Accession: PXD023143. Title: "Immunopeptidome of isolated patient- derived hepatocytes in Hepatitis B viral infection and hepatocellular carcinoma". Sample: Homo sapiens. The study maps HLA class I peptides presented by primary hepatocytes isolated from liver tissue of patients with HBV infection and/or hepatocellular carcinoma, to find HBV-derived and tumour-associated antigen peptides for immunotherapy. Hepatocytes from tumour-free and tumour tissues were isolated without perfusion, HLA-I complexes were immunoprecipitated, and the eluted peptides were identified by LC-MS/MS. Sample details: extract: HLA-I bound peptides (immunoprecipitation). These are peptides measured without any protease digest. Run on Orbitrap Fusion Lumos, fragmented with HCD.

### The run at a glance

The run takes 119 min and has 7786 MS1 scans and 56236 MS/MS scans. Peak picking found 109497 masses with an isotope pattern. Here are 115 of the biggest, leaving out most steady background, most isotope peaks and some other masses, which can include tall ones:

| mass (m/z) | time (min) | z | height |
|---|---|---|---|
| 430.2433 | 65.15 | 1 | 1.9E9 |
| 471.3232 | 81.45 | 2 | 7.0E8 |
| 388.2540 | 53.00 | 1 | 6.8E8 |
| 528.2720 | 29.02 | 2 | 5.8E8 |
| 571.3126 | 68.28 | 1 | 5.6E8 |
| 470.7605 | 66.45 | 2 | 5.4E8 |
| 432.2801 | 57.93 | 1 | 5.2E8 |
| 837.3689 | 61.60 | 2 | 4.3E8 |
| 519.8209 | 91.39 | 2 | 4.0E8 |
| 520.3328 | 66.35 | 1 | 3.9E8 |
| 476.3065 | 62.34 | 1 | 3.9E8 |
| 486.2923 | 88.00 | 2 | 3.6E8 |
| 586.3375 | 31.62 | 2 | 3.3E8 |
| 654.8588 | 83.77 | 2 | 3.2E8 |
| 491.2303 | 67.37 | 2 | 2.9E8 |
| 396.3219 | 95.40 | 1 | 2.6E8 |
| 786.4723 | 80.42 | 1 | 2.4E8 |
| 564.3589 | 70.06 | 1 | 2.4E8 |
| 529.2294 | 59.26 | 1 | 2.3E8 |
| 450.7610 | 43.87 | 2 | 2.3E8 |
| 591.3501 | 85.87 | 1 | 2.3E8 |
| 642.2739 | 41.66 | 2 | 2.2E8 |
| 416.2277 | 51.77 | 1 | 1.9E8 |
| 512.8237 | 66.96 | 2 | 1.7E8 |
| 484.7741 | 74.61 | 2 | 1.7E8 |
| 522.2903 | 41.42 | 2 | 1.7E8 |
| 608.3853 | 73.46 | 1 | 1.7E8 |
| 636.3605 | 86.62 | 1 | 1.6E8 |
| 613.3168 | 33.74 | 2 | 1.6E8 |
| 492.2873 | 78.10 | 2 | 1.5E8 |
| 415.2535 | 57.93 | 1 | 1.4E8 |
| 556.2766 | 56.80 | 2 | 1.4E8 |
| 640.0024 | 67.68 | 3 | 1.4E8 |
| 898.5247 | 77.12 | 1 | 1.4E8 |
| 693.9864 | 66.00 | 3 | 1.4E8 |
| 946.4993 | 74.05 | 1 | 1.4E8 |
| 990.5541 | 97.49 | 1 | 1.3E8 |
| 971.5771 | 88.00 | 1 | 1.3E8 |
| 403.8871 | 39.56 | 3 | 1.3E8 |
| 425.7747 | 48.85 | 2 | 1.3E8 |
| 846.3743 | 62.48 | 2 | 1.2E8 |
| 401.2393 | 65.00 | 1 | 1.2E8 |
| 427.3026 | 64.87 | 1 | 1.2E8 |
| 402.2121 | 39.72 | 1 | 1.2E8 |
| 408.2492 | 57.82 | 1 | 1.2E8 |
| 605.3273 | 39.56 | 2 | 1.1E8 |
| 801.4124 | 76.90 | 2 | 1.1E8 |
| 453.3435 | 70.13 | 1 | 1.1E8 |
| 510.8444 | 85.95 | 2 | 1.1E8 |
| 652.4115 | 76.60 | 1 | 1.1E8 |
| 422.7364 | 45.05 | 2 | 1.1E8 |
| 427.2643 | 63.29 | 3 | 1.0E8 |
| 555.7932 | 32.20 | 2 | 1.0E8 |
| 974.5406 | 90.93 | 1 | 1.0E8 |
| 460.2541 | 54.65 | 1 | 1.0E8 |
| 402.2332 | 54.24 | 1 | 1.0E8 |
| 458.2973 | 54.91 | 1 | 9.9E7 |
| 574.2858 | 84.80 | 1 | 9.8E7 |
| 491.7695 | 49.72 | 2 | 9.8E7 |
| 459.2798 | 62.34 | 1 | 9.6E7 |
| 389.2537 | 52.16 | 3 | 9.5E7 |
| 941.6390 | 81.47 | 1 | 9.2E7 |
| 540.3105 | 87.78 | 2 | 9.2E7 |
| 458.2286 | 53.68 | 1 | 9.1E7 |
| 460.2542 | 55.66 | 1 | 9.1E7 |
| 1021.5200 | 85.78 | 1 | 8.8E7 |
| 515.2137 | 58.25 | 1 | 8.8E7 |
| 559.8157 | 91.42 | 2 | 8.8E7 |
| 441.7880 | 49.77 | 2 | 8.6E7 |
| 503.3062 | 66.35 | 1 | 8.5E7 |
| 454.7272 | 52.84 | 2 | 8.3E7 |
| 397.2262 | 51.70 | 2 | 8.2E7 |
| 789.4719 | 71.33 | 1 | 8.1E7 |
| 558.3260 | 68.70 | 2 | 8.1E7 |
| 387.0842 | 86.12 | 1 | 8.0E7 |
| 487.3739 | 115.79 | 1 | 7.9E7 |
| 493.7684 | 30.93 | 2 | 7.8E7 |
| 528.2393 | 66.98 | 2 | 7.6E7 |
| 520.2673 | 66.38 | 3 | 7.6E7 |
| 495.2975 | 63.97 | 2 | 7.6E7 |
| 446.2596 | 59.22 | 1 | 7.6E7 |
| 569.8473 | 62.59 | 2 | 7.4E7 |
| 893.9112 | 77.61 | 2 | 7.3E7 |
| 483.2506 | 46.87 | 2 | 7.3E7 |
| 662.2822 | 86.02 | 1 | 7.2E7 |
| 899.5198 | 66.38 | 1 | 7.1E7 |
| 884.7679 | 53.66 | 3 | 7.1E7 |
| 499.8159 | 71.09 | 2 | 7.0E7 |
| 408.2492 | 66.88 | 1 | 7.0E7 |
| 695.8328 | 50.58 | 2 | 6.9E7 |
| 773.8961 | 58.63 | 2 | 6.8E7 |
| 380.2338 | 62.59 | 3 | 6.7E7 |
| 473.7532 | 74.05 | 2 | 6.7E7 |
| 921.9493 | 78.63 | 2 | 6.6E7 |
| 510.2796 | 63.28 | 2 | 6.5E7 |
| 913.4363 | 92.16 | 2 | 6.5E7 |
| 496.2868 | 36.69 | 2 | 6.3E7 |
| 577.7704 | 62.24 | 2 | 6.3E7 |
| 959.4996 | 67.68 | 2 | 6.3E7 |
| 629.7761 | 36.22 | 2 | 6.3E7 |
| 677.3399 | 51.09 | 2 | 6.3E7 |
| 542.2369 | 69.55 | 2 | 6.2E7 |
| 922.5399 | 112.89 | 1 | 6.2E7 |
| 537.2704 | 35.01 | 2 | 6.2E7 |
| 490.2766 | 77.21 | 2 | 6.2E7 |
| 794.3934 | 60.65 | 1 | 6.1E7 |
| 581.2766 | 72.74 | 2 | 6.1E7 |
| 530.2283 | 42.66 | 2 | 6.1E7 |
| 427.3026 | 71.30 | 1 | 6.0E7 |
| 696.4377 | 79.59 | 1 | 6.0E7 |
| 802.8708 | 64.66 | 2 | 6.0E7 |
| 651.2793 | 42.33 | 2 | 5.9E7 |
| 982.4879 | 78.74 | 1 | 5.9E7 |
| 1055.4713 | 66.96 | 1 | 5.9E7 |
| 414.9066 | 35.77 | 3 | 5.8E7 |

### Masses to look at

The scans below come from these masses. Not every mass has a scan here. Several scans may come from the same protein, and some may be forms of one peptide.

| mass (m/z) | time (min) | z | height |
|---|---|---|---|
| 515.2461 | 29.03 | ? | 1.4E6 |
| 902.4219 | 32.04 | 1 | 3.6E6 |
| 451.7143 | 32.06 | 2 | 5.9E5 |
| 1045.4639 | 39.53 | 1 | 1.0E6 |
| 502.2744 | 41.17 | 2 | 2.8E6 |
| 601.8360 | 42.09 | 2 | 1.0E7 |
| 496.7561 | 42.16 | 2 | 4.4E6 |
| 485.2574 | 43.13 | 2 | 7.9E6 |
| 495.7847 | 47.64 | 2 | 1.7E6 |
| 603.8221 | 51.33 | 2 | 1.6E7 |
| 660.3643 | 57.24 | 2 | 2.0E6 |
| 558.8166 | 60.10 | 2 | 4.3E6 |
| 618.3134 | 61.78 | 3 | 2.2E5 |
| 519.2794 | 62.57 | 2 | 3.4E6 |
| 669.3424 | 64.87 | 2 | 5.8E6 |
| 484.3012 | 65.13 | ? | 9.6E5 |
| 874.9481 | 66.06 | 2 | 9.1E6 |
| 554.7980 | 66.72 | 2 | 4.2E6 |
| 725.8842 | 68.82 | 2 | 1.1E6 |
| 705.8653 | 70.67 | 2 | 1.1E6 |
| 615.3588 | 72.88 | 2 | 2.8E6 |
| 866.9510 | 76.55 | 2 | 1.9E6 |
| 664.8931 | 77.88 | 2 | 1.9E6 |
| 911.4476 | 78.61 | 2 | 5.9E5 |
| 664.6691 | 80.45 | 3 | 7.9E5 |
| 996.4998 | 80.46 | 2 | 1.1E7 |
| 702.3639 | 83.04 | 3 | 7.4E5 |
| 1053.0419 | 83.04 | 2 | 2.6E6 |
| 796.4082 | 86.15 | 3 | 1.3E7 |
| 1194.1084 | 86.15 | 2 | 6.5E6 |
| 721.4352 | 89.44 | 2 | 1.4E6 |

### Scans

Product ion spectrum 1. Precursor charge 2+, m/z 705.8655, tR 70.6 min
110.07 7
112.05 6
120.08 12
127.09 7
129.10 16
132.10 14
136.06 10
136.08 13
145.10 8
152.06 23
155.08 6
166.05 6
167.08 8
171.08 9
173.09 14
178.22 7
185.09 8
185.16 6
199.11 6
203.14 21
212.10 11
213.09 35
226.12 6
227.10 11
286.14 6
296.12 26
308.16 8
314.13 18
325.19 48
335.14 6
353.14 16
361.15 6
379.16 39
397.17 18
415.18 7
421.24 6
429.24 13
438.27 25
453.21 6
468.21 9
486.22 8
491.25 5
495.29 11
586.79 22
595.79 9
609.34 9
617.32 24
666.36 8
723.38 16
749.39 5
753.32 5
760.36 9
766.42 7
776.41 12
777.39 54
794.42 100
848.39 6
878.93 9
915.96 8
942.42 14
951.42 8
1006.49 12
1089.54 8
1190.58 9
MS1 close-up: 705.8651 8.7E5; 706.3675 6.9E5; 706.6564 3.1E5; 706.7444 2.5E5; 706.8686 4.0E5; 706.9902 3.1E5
Rank 1: NPIIGNGGAPDTTAL, probability 99%
Ion assignments:
132.10  y1
145.10  int TA-CO
155.08  int TA-H2O
173.09  int TA
185.09  int PD-CO
203.14  y2
212.10  b2
213.09  int PD
226.12  int GAP
296.12  int PDT-H2O
308.16  b3-NH3
314.13  int PDT
325.19  b3
415.18  int PDTT
421.24  b4-NH3
438.27  b4
486.22  int PDTTA
495.29  b5
609.34  b6
617.32  y6
666.36  b7
723.38  b8
766.42  a9
776.41  b9-H2O
777.39  b9-NH3
794.42  b9
1006.49  b11
1089.54  b12-H2O
1190.58  b13-H2O

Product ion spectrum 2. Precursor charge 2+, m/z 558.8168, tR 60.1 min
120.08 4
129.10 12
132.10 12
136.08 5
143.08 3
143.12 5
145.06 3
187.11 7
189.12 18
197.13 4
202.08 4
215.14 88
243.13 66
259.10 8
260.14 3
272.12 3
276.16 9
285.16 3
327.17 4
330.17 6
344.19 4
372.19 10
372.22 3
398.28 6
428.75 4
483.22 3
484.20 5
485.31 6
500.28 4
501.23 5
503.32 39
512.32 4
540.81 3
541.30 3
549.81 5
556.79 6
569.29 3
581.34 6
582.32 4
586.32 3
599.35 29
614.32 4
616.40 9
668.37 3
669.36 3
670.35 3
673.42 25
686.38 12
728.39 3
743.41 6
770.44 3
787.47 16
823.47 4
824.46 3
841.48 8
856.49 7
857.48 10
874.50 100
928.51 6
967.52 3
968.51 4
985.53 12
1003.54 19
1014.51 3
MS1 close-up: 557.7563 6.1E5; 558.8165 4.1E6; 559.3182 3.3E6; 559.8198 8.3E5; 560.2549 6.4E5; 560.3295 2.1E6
Rank 1: LESNGIKVSGL, probability 99%
Ion assignments:
132.10  y1
145.06  int SG
187.11  int VS
189.12  y2
202.08  int SN
215.14  a2
243.13  b2
259.10  int SNG
276.16  y3
285.16  int NGI
330.17  b3
372.19  int SNGI
372.22  int KVSG
398.28  int GIKV
428.75  y9-H2O²⁺
483.22  b5-H2O
484.20  b5-NH3
485.31  y5-H2O
501.23  b5
503.32  y5
549.81  precursor-H2O²⁺
586.32  a6
614.32  b6
616.40  y6
673.42  y7
770.44  y8-NH3
787.47  y8
823.47  b8-H2O
824.46  b8-NH3
841.48  b8
856.49  y9-H2O
857.48  y9-NH3
874.50  y9
928.51  b9
967.52  b10-H2O
968.51  b10-NH3
985.53  b10
1003.54  y10

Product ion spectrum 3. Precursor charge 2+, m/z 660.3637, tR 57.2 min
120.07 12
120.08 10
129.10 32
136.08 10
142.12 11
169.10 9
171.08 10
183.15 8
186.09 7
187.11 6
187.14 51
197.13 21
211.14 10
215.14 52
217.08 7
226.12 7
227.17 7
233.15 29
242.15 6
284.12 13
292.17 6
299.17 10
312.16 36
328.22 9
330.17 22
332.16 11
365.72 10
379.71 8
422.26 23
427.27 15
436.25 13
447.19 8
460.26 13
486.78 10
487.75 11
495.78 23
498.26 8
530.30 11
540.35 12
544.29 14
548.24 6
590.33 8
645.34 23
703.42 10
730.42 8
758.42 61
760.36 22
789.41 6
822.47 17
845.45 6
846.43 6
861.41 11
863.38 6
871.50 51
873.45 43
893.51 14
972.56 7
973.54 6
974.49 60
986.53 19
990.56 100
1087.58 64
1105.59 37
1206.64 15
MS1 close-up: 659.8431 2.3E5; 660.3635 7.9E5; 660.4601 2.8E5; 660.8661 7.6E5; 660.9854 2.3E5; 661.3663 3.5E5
Rank 1: ITDPAYKGQILT, probability 99%
Ion assignments:
120.07  y1
136.08  Imm-Y
169.10  int PA
186.09  int GQ
187.14  a2
197.13  b2-H2O
215.14  b2
217.08  int TD
227.17  int IL
233.15  y2
242.15  int QI
284.12  int DPA
292.17  int YK
299.17  int GQI
312.16  b3-H2O
328.22  y3-H2O
330.17  b3
332.16  int PAY
427.27  int KGQI
447.19  int DPAY
460.26  int PAYK
486.78  y9-H2O²⁺
487.75  b9²⁺
495.78  y9²⁺
498.26  b5
544.29  b10²⁺
645.34  int PAYKGQ
789.41  b7
822.47  y7
846.43  b8
893.51  y8
973.54  y9-NH3
974.49  b9
990.56  y9
1087.58  b10
1105.59  y10
1206.64  y11

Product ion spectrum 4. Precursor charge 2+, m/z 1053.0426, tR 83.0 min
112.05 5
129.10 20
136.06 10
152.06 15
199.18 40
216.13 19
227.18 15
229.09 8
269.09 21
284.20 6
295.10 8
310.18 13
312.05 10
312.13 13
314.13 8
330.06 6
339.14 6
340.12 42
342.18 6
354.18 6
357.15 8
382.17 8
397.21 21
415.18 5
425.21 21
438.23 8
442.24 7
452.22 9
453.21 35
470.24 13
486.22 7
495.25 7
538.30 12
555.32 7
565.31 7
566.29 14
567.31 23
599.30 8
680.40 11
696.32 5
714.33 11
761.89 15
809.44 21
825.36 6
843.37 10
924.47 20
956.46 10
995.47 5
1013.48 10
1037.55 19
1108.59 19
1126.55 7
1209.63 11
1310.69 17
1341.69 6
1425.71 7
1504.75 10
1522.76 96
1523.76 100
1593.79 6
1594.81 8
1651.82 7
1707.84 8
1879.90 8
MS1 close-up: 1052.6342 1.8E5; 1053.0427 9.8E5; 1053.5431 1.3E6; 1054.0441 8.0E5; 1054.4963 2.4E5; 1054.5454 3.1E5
Rank 1: IIGNGGAPDTTALDELGLSKY, probability 99%
Ion assignments:
199.18  a2
216.13  int SK
227.18  b2
229.09  int GNG
284.20  b3
310.18  y2
314.13  int PDT
342.18  int IGNG
397.21  y3
415.18  int PDTT
438.23  b5-NH3
486.22  int PDTTA
495.25  b6-NH3
565.31  b7-H2O
566.29  b7-NH3
567.31  y5
599.30  int PDTTAL
680.40  y6
761.89  y14²⁺
809.44  y7
924.47  y8
1037.55  y9
1108.59  y10
1209.63  y11
1310.69  y12
1425.71  y13
1504.75  y14-H2O
1522.76  y14
1523.76  y14 13C
1593.79  y15
1594.81  y15 13C
1707.84  y17

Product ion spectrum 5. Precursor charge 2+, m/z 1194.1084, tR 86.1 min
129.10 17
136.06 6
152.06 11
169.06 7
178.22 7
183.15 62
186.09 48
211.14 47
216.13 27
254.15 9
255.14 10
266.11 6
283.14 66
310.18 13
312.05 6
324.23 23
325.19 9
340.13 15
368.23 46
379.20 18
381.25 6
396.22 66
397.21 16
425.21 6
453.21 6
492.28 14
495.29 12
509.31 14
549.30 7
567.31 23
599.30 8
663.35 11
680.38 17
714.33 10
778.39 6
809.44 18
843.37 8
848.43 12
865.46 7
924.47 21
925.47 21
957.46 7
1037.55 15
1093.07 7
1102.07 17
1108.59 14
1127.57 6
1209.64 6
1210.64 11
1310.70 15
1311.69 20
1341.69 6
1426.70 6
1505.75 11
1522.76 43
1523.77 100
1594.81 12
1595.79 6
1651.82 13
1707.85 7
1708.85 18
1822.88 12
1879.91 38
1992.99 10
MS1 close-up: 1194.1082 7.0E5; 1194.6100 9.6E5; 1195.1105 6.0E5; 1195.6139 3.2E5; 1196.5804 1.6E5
Against scan 4, the neutral mass is about 282.13 Da heavier. Recurring here: scan 4's y5, y7, y8, y9, y10, y11, y12 and y14. Shifted by that mass: scan 4's b2 to 509.31 (b5 here).
Rank 1: ANPIIGNGGAPDTTALDELGLSKY, probability 99%
Ion assignments:
169.06  b2-NH3
183.15  int PI-CO
186.09  b2
211.14  int PI
216.13  int SK
255.14  a3
266.11  b3-NH3
283.14  b3
310.18  y2
324.23  int PII
325.19  int NPI
368.23  a4
379.20  b4-NH3
381.25  int PIIG
396.22  b4
397.21  y3
492.28  b5-NH3
495.29  int PIIGN
509.31  b5
549.30  b6-NH3
567.31  y5
599.30  int PDTTAL
663.35  b7-NH3
809.44  y7
848.43  b10-NH3
865.46  b10
924.47  y8
925.47  y8 13C
1037.55  y9
1093.07  y22-NH3²⁺
1108.59  y10
1209.64  y11
1310.70  y12
1505.75  y14-NH3
1522.76  y14

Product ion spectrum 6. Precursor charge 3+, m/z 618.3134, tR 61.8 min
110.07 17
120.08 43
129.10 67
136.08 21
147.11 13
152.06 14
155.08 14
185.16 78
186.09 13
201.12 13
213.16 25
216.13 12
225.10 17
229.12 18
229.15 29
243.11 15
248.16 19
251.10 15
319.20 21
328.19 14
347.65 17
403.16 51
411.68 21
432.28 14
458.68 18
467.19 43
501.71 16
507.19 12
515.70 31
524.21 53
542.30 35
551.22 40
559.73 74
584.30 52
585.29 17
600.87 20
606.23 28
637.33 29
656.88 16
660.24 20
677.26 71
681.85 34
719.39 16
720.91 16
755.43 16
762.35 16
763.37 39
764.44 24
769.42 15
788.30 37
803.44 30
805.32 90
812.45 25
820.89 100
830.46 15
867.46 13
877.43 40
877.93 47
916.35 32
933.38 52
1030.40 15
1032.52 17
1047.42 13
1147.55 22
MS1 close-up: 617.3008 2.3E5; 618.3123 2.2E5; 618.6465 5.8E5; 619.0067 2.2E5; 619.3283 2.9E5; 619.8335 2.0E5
Rank 1: VLDYSKDYNHWLATK, probability 99%
Ion assignments:
110.07  Imm-H
129.10  y1-H2O
136.08  Imm-Y
147.11  y1
185.16  a2
213.16  b2
248.16  y2
319.20  y3
328.19  b3
432.28  y4
585.29  y14³⁺
681.85  y11²⁺
763.37  y12²⁺
820.89  y13²⁺
877.43  y14²⁺
877.93  y14²⁺ 13C
1032.52  y8
1147.55  y9

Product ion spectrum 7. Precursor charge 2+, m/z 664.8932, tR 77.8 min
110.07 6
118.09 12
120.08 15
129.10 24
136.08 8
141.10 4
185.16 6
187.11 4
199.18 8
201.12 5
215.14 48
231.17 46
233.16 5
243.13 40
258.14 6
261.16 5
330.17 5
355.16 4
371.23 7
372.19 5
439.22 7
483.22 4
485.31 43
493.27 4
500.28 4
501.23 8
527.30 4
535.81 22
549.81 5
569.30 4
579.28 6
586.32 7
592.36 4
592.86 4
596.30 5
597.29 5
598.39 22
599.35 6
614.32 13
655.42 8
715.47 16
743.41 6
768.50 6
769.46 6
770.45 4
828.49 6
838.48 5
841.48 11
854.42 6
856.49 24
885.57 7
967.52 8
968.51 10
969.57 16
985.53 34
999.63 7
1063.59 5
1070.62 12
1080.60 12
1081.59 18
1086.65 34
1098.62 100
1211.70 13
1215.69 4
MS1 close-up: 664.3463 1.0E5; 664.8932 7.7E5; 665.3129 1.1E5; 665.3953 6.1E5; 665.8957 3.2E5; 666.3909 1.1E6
Against scan 2, this peptide measures about 212.15 Da heavier. Recurring here: scan 2's b2, b3, b5, b6, b8 and b10. Moved by the same mass: that scan's y5 to 715.47 (y7 here), y7 to 885.57 (y9 here), y9 to 1086.65 (y11 here), y10 to 1215.69 (y12 here).
Rank 1: LESNGIKVSGLLV, probability 99%
Ion assignments:
118.09  y1
187.11  int VS
215.14  a2
231.17  y2
243.13  b2
258.14  int SGL
330.17  b3
371.23  int SGLL
372.19  int SNGI
483.22  b5-H2O
493.27  b10²⁺
501.23  b5
549.81  b11²⁺
586.32  a6
596.30  b6-H2O
597.29  b6-NH3
599.35  y12-H2O²⁺
614.32  b6
715.47  y7
841.48  b8
885.57  y9
967.52  b10-H2O
968.51  b10-NH3
985.53  b10
1070.62  a11
1080.60  b11-H2O
1081.59  b11-NH3
1086.65  y11
1098.62  b11
1211.70  b12
1215.69  y12

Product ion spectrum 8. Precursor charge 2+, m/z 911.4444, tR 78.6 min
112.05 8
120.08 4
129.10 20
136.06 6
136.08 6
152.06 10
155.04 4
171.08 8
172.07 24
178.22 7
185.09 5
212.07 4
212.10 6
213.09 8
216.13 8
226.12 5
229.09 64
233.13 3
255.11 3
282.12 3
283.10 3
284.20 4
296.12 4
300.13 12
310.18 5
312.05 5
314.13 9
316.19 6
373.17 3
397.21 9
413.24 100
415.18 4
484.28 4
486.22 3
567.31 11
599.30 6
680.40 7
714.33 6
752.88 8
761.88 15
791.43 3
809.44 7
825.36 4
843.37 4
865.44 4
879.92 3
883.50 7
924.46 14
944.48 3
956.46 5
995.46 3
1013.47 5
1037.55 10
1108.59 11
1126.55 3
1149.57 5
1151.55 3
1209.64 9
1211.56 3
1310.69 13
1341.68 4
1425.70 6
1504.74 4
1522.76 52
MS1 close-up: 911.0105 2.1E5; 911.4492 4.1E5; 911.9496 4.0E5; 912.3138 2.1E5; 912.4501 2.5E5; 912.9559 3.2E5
Against scan 4, the neutral mass is about 283.20 Da lighter. Recurring here: that scan's y7, y8, y9, y10, y11, y12, y14 and y14²⁺.
Rank 1: NGGAPDTTALDELGLSKY, probability 99%
Ion assignments:
136.08  Imm-Y
155.04  b2-NH3
172.07  b2
185.09  int PD-CO
212.07  b3-NH3
213.09  int PD
216.13  int SK
226.12  int GAP
229.09  b3
282.12  b4-H2O
283.10  b4-NH3
284.20  int LGL
296.12  int PDT-H2O
300.13  b4
310.18  y2
314.13  int PDT
397.21  y3
413.24  int ELGL
415.18  int PDTT
486.22  int PDTTA
567.31  y5
599.30  int PDTTAL
680.40  y6
752.88  y14-H2O²⁺
761.88  y14²⁺
791.43  y7-H2O
809.44  y7
924.46  y8
1037.55  y9
1108.59  y10
1209.64  y11
1310.69  y12
1504.74  y14-H2O
1522.76  y14

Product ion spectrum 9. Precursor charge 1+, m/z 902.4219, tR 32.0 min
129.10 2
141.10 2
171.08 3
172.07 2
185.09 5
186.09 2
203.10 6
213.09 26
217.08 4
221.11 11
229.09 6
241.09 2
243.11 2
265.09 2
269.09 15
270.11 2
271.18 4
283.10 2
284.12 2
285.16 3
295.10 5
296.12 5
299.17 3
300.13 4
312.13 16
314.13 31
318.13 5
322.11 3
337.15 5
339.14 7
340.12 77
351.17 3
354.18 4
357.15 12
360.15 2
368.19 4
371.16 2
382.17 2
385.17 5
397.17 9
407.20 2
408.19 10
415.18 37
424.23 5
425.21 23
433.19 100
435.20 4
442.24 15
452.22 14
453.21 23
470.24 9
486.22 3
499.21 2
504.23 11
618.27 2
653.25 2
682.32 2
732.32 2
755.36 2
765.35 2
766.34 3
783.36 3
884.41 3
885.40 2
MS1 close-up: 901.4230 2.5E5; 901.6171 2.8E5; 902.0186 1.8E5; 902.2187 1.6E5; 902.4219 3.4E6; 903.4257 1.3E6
Rank 1: IGNGGAPDTT, probability 99%
Ion assignments:
186.09  int GGA
203.10  y2-H2O
221.11  y2
229.09  int GNG
284.12  int APD
285.16  b3
296.12  int PDT-H2O
314.13  int PDT
318.13  y3-H2O
382.17  b5-NH3
385.17  int APDT
415.18  y4-H2O
433.19  y4
442.24  a6
452.22  b6-H2O
453.21  b6-NH3
470.24  b6
486.22  y5-H2O
504.23  y5
618.27  y7
682.32  b8
732.32  y8
755.36  a9
765.35  b9-H2O
766.34  b9-NH3
783.36  b9
884.41  precursor-H2O
885.40  precursor-NH3

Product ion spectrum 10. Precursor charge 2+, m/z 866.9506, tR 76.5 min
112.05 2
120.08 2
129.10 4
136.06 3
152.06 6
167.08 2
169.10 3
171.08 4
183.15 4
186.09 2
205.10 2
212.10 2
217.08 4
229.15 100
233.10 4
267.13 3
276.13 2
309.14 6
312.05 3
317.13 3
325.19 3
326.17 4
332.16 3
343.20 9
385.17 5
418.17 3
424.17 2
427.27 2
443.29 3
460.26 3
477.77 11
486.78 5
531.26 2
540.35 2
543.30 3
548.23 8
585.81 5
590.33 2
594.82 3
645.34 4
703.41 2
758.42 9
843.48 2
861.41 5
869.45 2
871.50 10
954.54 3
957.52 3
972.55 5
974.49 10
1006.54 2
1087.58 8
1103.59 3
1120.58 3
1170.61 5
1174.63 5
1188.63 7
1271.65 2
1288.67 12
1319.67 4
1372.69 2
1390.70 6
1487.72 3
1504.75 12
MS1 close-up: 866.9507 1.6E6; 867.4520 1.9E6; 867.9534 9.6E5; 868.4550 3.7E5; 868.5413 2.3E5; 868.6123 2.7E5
Rank 1: TDPAYKGQILTMANPI, probability 99%
Ion assignments:
169.10  int PA
186.09  int GQ
205.10  int TM-CO
212.10  int NP
217.08  b2
229.15  y2
233.10  int TM
317.13  int MAN
325.19  y3-H2O
326.17  y3-NH3
332.16  int PAY
343.20  y3
385.17  b4
418.17  int TMAN
427.27  int KGQI
460.26  int PAYK
548.23  b5
585.81  b11-H2O²⁺
594.82  b11²⁺
645.34  int PAYKGQ
861.41  b8
974.49  b9
1087.58  b10
1170.61  b11-H2O
1188.63  b11
1319.67  b12
1372.69  b13-H2O
1390.70  b13
1487.72  b14-NH3
1504.75  b14

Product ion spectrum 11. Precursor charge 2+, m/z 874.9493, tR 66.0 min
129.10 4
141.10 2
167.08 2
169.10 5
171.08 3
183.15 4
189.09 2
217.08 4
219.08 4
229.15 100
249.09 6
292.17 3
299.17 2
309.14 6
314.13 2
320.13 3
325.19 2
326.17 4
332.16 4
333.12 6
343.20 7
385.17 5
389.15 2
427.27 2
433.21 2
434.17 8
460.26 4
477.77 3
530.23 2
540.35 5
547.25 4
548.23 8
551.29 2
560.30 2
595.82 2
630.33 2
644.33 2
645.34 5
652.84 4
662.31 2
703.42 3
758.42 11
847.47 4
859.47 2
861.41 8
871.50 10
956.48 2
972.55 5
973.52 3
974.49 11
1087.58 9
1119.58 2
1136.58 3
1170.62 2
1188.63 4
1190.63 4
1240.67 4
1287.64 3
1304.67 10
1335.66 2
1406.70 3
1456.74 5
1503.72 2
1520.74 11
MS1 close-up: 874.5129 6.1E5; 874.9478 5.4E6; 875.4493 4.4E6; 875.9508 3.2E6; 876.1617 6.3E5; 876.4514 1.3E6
Compared with scan 10, this peptide measures about 16.00 Da heavier. The peaks in common include scan 10's b4, b5, b8, b9, b10, b11, y2 and y3. Moved by the same mass: scan 10's b12 to 1335.66, b13 to 1406.70, b14 to 1520.74.
Rank 1: TDPAYKGQILTM[+15.9949]ANPI, probability 99%
Ion assignments:
141.10  int PA-CO
169.10  int PA
189.09  a2
217.08  b2
219.08  int M[+15.9949]A
229.15  y2
249.09  int TM[+15.9949]
292.17  int YK
299.17  int GQI
314.13  b3
320.13  int TM[+15.9949]A
325.19  y3-H2O
326.17  y3-NH3
332.16  int PAY
333.12  int M[+15.9949]AN
343.20  y3
385.17  b4
427.27  int KGQI
433.21  int LTM[+15.9949]A
434.17  int TM[+15.9949]AN
460.26  int PAYK
530.23  b5-H2O
548.23  b5
645.34  int PAYKGQ
662.31  y6
861.41  b8
956.48  b9-H2O
974.49  b9
1087.58  b10
1170.62  b11-H2O
1188.63  b11
1335.66  b12
1406.70  b13
1456.74  b14-CH4SO
1503.72  b14-NH3
1520.74  b14

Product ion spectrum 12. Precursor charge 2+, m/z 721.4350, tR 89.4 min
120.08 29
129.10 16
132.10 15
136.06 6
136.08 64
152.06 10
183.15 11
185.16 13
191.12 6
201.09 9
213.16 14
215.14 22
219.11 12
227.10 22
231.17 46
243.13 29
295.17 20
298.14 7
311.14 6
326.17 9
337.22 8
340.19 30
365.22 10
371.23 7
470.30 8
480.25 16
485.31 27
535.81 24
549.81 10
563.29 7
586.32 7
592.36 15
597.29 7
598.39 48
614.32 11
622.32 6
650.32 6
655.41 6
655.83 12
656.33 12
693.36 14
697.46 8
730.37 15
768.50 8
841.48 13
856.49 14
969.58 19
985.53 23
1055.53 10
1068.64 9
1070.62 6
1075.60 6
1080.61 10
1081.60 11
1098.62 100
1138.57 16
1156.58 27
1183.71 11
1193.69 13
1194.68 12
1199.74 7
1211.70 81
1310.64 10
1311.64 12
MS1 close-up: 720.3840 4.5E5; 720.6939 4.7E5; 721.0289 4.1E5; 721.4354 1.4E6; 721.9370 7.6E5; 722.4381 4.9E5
Against scan 7, the neutral mass is about 113.08 Da heavier. Recurring here: scan 7's b2, b6, b8, b10, b11, b11²⁺ and b12. Shifted by that mass: that scan's y1 to 231.17 (y2 here), y11 to 1199.74 (y12 here).
Rank 1: LESNGIKVSGLLVL, probability 99%
Ion assignments:
132.10  y1
213.16  y2-H2O
215.14  a2
231.17  y2
243.13  b2
371.23  int SGLL
549.81  b11²⁺
586.32  a6
597.29  b6-NH3
614.32  b6
841.48  b8
985.53  b10
1070.62  a11
1080.61  b11-H2O
1081.60  b11-NH3
1098.62  b11
1183.71  a12
1193.69  b12-H2O
1194.68  b12-NH3
1199.74  y12
1211.70  b12

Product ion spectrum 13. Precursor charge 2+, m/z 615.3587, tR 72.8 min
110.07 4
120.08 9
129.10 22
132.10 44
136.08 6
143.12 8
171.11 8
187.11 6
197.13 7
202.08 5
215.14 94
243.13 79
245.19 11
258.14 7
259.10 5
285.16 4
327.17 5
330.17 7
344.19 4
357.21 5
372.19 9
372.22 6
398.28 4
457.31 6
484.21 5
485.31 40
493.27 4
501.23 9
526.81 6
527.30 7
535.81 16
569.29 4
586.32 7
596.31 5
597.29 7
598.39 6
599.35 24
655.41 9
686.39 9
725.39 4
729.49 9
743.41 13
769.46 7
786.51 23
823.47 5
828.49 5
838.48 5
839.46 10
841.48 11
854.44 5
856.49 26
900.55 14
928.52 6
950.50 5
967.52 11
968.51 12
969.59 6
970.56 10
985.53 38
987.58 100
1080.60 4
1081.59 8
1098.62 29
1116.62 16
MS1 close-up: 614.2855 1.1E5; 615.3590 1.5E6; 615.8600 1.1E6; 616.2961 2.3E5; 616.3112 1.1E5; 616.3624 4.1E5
Against scan 7, this peptide measures about 99.07 Da lighter. The peaks in common include that scan's b2, b3, b5, b8, b10, b10²⁺ and b11. Moved by the same mass: scan 7's y2 to 132.10 (y1 here), y9 to 786.51 (y8 here), y11 to 987.58 (y10 here), y12 to 1116.62 (y11 here).
Rank 1: LESNGIKVSGLL, probability 99%
Ion assignments:
132.10  y1
143.12  int GI-CO
171.11  int GI
187.11  int VS
202.08  int SN
215.14  a2
243.13  b2
245.19  y2
258.14  int SGL
259.10  int SNG
285.16  int NGI
330.17  b3
357.21  int VSGL
372.19  int SNGI
372.22  int KVSG
398.28  int GIKV
484.21  b5-NH3
493.27  b10²⁺
501.23  b5
596.31  b6-H2O
597.29  b6-NH3
598.39  y6-H2O
729.49  y7
786.51  y8
823.47  b8-H2O
841.48  b8
900.55  y9
928.52  b9
967.52  b10-H2O
968.51  b10-NH3
970.56  y10-NH3
985.53  b10
987.58  y10
1080.60  b11-H2O
1081.59  b11-NH3
1098.62  b11
1116.62  y11

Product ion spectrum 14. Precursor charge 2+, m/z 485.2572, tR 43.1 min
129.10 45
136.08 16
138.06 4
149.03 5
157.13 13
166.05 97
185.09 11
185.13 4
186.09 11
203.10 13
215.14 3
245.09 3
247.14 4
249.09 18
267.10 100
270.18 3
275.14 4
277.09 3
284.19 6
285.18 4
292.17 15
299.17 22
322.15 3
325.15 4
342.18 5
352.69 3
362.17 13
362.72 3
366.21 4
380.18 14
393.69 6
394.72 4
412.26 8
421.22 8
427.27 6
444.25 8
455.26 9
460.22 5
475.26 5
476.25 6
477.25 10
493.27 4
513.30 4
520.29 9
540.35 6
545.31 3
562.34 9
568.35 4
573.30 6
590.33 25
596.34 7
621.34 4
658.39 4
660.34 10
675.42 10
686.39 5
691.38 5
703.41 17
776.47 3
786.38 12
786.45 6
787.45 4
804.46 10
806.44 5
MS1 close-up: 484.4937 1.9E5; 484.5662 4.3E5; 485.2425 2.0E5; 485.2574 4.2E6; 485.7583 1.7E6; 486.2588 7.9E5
Rank 1: YKGQILTM[+15.9949], probability 99%
Ion assignments:
136.08  Imm-Y
166.05  y1
186.09  int GQ
203.10  y2-CH4SO
215.14  int LT
249.09  y2-H2O
267.10  y2
275.14  b2-NH3
292.17  b2
299.17  int GQI
362.17  y3-H2O
380.18  y3
394.72  y7-H2O²⁺
412.26  int GQIL
427.27  int KGQI
460.22  b4-NH3
475.26  y4-H2O
476.25  precursor-H2O²⁺
477.25  b4
493.27  y4
562.34  a5
573.30  b5-NH3
590.33  b5
660.34  y6-H2O
675.42  a6
686.39  b6-NH3
703.41  b6
776.47  a7
786.45  b7-H2O
804.46  b7
806.44  y7

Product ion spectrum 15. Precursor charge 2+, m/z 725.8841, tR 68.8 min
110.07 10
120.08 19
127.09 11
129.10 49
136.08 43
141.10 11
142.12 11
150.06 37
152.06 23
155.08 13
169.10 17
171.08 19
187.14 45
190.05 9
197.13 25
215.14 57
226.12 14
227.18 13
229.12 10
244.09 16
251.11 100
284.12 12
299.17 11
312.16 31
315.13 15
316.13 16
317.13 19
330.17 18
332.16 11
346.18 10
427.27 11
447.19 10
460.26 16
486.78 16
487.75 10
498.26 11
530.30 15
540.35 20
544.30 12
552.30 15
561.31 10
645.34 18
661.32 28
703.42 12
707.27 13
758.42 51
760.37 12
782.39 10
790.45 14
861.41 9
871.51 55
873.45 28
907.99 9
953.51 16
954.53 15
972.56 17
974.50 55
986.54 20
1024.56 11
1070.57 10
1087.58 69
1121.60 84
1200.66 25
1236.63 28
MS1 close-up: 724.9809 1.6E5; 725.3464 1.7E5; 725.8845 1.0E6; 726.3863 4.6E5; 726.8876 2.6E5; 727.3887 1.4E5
Relative to scan 3, the neutral mass is about 131.04 Da heavier. Shared peaks include scan 3's b2, b3, b5, b9, b9²⁺, b10 and b10²⁺. Moved by the same mass, divided by the ion's charge: scan 3's y1 to 251.11 (y2 here), y7 to 953.51 (y8 here), y8 to 1024.56 (y9 here), y9 to 1121.60 (y10 here), y9²⁺ to 561.31 (y10²⁺ here).
Rank 1: ITDPAYKGQILTM, probability 99%
Ion assignments:
136.08  Imm-Y
141.10  int PA-CO
150.06  y1
169.10  int PA
187.14  a2
197.13  b2-H2O
215.14  b2
227.18  int IL
251.11  y2
284.12  int DPA
299.17  int GQI
312.16  b3-H2O
330.17  b3
332.16  int PAY
346.18  y3-H2O
427.27  int KGQI
447.19  int DPAY
460.26  int PAYK
487.75  b9²⁺
498.26  b5
544.30  b10²⁺
552.30  y10-H2O²⁺
561.31  y10²⁺
645.34  int PAYKGQ
661.32  b6
790.45  y7
953.51  y8
974.50  b9
1024.56  y9
1087.58  b10
1121.60  y10
1200.66  b11
1236.63  y11

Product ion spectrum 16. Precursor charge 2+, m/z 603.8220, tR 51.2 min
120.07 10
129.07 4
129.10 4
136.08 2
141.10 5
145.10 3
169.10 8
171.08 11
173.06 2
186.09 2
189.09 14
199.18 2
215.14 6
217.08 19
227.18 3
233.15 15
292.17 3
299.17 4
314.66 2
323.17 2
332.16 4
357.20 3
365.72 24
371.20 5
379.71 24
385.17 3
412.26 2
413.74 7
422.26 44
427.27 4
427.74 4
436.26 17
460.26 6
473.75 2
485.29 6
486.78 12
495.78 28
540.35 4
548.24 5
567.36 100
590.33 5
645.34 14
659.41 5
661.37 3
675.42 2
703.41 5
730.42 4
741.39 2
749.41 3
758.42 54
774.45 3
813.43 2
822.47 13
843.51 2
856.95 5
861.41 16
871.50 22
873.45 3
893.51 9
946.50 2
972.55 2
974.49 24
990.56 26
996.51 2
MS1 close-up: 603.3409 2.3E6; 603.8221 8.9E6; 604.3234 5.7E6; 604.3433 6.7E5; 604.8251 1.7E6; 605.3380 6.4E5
Against scan 3, the neutral mass is about 113.08 Da lighter. Recurring here: scan 3's y1, y2, y7, y8, y9 and y9²⁺. Shifted by that mass: scan 3's b3 to 217.08 (b2 here), b5 to 385.17 (b4 here), b9 to 861.41 (b8 here), b10 to 974.49 (b9 here).
Rank 1: TDPAYKGQILT, probability 99%
Ion assignments:
120.07  y1
136.08  Imm-Y
189.09  a2
215.14  y2-H2O
217.08  b2
233.15  y2
299.17  int GQI
332.16  int PAY
385.17  b4
412.26  int GQIL
427.27  int KGQI
460.26  int PAYK
486.78  y9-H2O²⁺
495.78  y9²⁺
548.24  b5
645.34  int PAYKGQ
659.41  y6
822.47  y7
861.41  b8
893.51  y8
946.50  a9
972.55  y9-H2O
974.49  b9
990.56  y9

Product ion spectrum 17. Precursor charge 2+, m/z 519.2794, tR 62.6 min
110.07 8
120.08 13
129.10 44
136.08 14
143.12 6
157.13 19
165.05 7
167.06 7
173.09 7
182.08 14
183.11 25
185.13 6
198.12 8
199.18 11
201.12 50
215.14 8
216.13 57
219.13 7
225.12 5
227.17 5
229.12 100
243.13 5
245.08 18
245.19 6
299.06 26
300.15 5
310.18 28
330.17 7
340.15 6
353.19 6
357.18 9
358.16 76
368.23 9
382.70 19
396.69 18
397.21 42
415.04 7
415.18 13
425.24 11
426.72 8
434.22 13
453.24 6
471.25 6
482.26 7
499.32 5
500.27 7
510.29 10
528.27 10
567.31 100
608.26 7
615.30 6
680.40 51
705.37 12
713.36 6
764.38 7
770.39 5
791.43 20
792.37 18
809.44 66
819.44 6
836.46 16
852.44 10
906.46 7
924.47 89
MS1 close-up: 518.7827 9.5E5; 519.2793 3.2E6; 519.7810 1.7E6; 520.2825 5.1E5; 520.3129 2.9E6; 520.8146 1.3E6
Relative to scan 8, the neutral mass is about 784.33 Da lighter. Recurring here: scan 8's y2, y3, y5, y6, y7 and y8.
Rank 1: LDELGLSKY, probability 99%
Ion assignments:
136.08  Imm-Y
182.08  y1
198.12  int SK-H2O
201.12  a2
215.14  int EL-CO
216.13  int SK
225.12  int EL-H2O
229.12  b2
243.13  int EL
245.08  int DE
300.15  int ELG
310.18  y2
330.17  a3
340.15  b3-H2O
358.16  b3
397.21  y3
415.18  int DELG
453.24  b4-H2O
471.25  b4
500.27  a5
510.29  y4
528.27  b5
567.31  y5
680.40  y6
791.43  y7-H2O
809.44  y7
906.46  y8-H2O
924.47  y8

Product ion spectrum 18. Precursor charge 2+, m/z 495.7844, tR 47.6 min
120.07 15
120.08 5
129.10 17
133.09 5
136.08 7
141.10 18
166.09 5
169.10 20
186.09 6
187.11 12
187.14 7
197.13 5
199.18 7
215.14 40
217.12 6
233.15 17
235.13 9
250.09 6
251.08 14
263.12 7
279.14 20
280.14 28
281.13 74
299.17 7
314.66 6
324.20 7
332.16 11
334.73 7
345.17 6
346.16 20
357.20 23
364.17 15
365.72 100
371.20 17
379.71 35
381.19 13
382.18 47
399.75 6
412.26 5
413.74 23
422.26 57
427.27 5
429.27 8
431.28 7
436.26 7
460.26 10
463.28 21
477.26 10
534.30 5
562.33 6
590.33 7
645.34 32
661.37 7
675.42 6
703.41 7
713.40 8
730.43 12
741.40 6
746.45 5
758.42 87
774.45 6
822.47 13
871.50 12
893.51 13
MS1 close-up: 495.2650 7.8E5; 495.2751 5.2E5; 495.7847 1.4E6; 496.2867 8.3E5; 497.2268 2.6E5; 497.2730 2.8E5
Against scan 16, this peptide measures about 216.08 Da lighter. Recurring here: that scan's y1, y2, y7 and y8. Moved by the same mass: scan 16's b4 to 169.10 (b2 here), b5 to 332.16 (b3 here), b8 to 645.34 (b6 here), b9 to 758.42 (b7 here).
Rank 1: PAYKGQILT, probability 99%
Ion assignments:
120.07  y1
136.08  Imm-Y
141.10  a2
169.10  b2
215.14  y2-H2O
233.15  y2
299.17  int GQI
314.66  b6-NH3²⁺
332.16  b3
371.20  b7-NH3²⁺
379.71  b7²⁺
412.26  int GQIL
427.27  int KGQI
436.26  b8²⁺
460.26  b4
645.34  b6
730.43  a7
741.40  b7-NH3
758.42  b7
822.47  y7
871.50  b8
893.51  y8

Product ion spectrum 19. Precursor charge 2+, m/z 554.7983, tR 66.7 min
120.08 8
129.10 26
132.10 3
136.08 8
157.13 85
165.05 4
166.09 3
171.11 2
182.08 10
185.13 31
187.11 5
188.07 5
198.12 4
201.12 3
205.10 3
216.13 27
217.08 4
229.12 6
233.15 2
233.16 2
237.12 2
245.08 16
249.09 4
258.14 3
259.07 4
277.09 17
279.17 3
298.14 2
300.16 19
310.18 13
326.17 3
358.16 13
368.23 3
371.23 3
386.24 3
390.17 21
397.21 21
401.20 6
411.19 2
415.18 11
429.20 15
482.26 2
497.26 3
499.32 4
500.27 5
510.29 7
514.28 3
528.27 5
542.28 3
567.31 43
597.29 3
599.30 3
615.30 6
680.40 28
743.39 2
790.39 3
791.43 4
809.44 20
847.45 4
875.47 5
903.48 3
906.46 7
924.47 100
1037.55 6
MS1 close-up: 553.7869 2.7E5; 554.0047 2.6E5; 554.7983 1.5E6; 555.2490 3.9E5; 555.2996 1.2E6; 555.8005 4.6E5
Against scan 17, this peptide measures about 71.04 Da heavier. Recurring here: that scan's y1, y2, y3, y4, y5, y6, y7 and y8. Shifted by that mass: scan 17's b2 to 300.16 (b3 here), b3 to 429.20 (b4 here), b4 to 542.28 (b5 here), b5 to 599.30 (b6 here).
Rank 1: ALDELGLSKY, probability 99%
Ion assignments:
136.08  Imm-Y
157.13  a2
171.11  int LG
182.08  y1
185.13  b2
198.12  int SK-H2O
201.12  int LS
216.13  int SK
217.08  int DE-CO
229.12  int LD
245.08  int DE
258.14  int GLS
300.16  b3
310.18  y2
358.16  int LDE
371.23  int LGLS
386.24  int GLSK
397.21  y3
401.20  a4
411.19  b4-H2O
415.18  int DELG
429.20  b4
510.29  y4
514.28  a5
542.28  b5
567.31  y5
599.30  b6
680.40  y6
791.43  y7-H2O
809.44  y7
906.46  y8-H2O
924.47  y8
1037.55  y9

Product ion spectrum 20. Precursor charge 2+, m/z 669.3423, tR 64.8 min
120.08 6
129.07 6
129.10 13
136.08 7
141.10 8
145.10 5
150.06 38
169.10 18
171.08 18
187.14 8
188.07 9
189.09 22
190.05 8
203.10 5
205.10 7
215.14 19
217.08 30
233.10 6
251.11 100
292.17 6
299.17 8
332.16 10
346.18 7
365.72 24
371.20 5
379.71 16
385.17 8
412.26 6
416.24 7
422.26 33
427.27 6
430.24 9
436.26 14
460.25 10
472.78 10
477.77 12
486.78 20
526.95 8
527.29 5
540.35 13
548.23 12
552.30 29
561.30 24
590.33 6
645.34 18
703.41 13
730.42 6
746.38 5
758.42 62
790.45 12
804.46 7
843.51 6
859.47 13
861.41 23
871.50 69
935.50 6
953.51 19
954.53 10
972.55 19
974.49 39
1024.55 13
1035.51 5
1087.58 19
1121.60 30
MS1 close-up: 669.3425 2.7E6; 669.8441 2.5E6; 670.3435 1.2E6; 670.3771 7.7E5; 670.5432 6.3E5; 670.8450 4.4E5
Against scan 15, this peptide measures about 113.08 Da lighter. Shared peaks include scan 15's y1, y2, y7, y8, y9, y10 and y10²⁺. Shifted by that mass: scan 15's b3 to 217.08 (b2 here), b5 to 385.17 (b4 here), b6 to 548.23 (b5 here), b9 to 861.41 (b8 here), b10 to 974.49 (b9 here).
Rank 1: TDPAYKGQILTM, probability 99%
Ion assignments:
136.08  Imm-Y
141.10  int PA-CO
150.06  y1
169.10  int PA
187.14  int LT-CO
189.09  a2
215.14  int LT
217.08  b2
233.10  y2-H2O
251.11  y2
292.17  int YK
299.17  int GQI
332.16  int PAY
346.18  y3-H2O
385.17  b4
412.26  int GQIL
427.27  int KGQI
460.25  int PAYK
548.23  b5
552.30  y10-H2O²⁺
561.30  y10²⁺
645.34  int PAYKGQ
790.45  y7
861.41  b8
935.50  y8-H2O
953.51  y8
974.49  b9
1024.55  y9
1087.58  b10
1121.60  y10

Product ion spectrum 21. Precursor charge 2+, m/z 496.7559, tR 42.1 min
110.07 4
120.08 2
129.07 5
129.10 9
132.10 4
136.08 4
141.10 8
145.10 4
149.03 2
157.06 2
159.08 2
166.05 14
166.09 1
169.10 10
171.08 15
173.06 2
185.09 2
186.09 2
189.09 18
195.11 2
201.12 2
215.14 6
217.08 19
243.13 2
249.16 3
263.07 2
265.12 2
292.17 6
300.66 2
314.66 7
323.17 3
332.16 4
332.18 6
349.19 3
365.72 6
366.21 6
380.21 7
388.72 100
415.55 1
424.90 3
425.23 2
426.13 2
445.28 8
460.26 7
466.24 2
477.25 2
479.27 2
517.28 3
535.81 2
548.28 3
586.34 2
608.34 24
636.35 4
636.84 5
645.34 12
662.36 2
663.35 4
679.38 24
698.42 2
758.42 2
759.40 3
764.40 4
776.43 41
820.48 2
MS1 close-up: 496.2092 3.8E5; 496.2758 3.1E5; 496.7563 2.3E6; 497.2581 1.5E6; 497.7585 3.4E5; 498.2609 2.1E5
Compared with scan 16, this peptide measures about 214.13 Da lighter. Recurring here: scan 16's b2. Moved by the same mass, divided by the ion's charge: scan 16's y6 to 445.28 (y4 here), y7 to 608.34 (y5 here), y8 to 679.38 (y6 here), y9 to 776.43 (y7 here), y9²⁺ to 388.72 (y7²⁺ here).
Rank 1: TDPAYKGQI, probability 99%
Ion assignments:
132.10  y1
136.08  Imm-Y
141.10  int PA-CO
169.10  int PA
186.09  int GQ
189.09  a2
217.08  b2
243.13  y2-NH3
292.17  int YK
332.16  int PAY
349.19  int YKG
380.21  y7-NH3²⁺
388.72  y7²⁺
445.28  y4
460.26  int PAYK
477.25  int YKGQ
517.28  int PAYKG
608.34  y5
645.34  int PAYKGQ
662.36  y6-NH3
679.38  y6
759.40  y7-NH3
776.43  y7

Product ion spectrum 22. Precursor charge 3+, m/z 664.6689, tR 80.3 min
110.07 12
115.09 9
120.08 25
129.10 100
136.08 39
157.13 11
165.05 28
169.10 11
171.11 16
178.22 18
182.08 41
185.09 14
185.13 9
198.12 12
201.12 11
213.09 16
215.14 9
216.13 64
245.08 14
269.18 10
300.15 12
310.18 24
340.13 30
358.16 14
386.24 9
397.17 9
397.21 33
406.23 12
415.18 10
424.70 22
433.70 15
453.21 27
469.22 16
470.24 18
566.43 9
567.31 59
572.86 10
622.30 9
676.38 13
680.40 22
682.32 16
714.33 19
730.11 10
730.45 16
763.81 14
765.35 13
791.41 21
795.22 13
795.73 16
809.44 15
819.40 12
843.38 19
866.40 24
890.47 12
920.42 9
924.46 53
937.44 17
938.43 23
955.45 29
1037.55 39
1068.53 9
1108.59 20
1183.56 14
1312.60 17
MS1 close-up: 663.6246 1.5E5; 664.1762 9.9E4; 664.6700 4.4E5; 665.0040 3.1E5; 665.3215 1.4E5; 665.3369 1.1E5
Relative to scan 4, this peptide measures about 113.09 Da lighter. The peaks in common include that scan's y2, y3, y5, y6, y7, y8, y9 and y10. Moved by the same mass: scan 4's b3 to 171.11 (b2 here).
Rank 1: IGNGGAPDTTALDELGLSKY, probability 99%
Ion assignments:
136.08  Imm-Y
157.13  int AL-CO
169.10  int AP
171.11  b2
182.08  y1
185.09  int PD-CO
185.13  int AL
198.12  int SK-H2O
201.12  int LS
213.09  int PD
216.13  int SK
245.08  int DE
300.15  int ALD
310.18  y2
358.16  int LDE
386.24  int GLSK
397.21  y3
415.18  int PDTT
453.21  b6-NH3
470.24  b6
567.31  y5
680.40  y6
682.32  b8
765.35  b9-H2O
809.44  y7
866.40  b10-H2O
924.46  y8
937.44  b11-H2O
955.45  b11
1037.55  y9
1068.53  b12
1108.59  y10
1183.56  b13
1312.60  b14

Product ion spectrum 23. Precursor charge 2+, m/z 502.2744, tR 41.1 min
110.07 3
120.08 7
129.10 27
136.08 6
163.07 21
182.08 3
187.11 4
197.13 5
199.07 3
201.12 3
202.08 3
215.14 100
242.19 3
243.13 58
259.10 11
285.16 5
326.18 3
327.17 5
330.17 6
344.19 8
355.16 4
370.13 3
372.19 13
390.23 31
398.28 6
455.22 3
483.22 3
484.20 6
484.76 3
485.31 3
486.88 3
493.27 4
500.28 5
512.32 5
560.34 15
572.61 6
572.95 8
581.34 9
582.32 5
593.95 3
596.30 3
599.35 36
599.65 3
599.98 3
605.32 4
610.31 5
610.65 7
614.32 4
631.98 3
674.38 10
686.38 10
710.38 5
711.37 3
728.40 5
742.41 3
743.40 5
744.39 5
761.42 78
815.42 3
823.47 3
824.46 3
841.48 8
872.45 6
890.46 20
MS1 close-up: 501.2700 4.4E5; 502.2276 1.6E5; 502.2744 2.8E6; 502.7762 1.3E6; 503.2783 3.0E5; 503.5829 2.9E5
Against scan 2, this peptide measures about 113.08 Da lighter. Shared peaks include that scan's b2, b3, b6 and b8. Moved by the same mass: scan 2's y3 to 163.07 (y2 here), y5 to 390.23 (y4 here), y7 to 560.34 (y6 here), y8 to 674.38 (y7 here), y9 to 761.42 (y8 here).
Rank 1: LESNGIKVSG, probability 99%
Ion assignments:
163.07  y2
187.11  int VS
202.08  int SN
215.14  a2
242.19  int IK
243.13  b2
259.10  int SNG
285.16  int NGI
330.17  b3
372.19  int SNGI
390.23  y4
398.28  int GIKV
483.22  b5-H2O
484.20  b5-NH3
485.31  y5-H2O
493.27  precursor-H2O²⁺
560.34  y6
596.30  b6-H2O
614.32  b6
674.38  y7
742.41  b7
743.40  y8-H2O
744.39  y8-NH3
761.42  y8
823.47  b8-H2O
841.48  b8
872.45  y9-H2O
890.46  y9

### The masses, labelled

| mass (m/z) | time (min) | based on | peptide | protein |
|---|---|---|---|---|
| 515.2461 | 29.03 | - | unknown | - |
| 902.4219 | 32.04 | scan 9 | IGNGGAPDTT | CPS1 |
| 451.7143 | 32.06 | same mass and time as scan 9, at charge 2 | IGNGGAPDTT | CPS1 |
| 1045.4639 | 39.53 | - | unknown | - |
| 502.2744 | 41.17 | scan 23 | LESNGIKVSG | CPS1 |
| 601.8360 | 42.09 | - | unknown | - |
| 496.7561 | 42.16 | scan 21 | TDPAYKGQI | CPS1 |
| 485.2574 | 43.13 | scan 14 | YKGQILTM[+15.9949] | CPS1 |
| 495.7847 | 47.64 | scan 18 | PAYKGQILT | CPS1 |
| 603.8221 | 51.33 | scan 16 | TDPAYKGQILT | CPS1 |
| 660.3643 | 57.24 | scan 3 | ITDPAYKGQILT | CPS1 |
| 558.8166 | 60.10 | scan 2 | LESNGIKVSGL | CPS1 |
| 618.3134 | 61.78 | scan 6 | VLDYSKDYNHWLATK | CPS1 |
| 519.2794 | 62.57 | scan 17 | LDELGLSKY | CPS1 |
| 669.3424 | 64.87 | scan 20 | TDPAYKGQILTM | CPS1 |
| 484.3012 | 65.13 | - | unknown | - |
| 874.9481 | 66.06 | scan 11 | TDPAYKGQILTM[+15.9949]ANPI | CPS1 |
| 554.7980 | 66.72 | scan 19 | ALDELGLSKY | CPS1 |
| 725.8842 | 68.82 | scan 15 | ITDPAYKGQILTM | CPS1 |
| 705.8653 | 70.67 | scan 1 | NPIIGNGGAPDTTAL | CPS1 |
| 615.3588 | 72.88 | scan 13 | LESNGIKVSGLL | CPS1 |
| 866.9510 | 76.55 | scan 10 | TDPAYKGQILTMANPI | CPS1 |
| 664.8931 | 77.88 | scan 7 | LESNGIKVSGLLV | CPS1 |
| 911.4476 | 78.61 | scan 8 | NGGAPDTTALDELGLSKY | CPS1 |
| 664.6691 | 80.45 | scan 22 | IGNGGAPDTTALDELGLSKY | CPS1 |
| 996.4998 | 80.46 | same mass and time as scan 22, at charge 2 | IGNGGAPDTTALDELGLSKY | CPS1 |
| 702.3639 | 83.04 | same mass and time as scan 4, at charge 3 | IIGNGGAPDTTALDELGLSKY | CPS1 |
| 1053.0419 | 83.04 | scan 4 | IIGNGGAPDTTALDELGLSKY | CPS1 |
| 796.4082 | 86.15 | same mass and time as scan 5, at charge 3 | ANPIIGNGGAPDTTALDELGLSKY | CPS1 |
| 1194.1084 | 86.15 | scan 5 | ANPIIGNGGAPDTTALDELGLSKY | CPS1 |
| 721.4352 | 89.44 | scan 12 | LESNGIKVSGLLVL | CPS1 |

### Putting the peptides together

- Scans 1, 2, 3, 4, 5, 6, 7, 8, 9, 10, 11, 12, 13, 14, 15, 16, 17, 18, 19, 20, 21, 22 and 23: 22 peptides of Carbamoyl-phosphate synthase [ammonia], mitochondrial (CPS1, P31327). These scans cover residues 84-147 of its 1500 residues.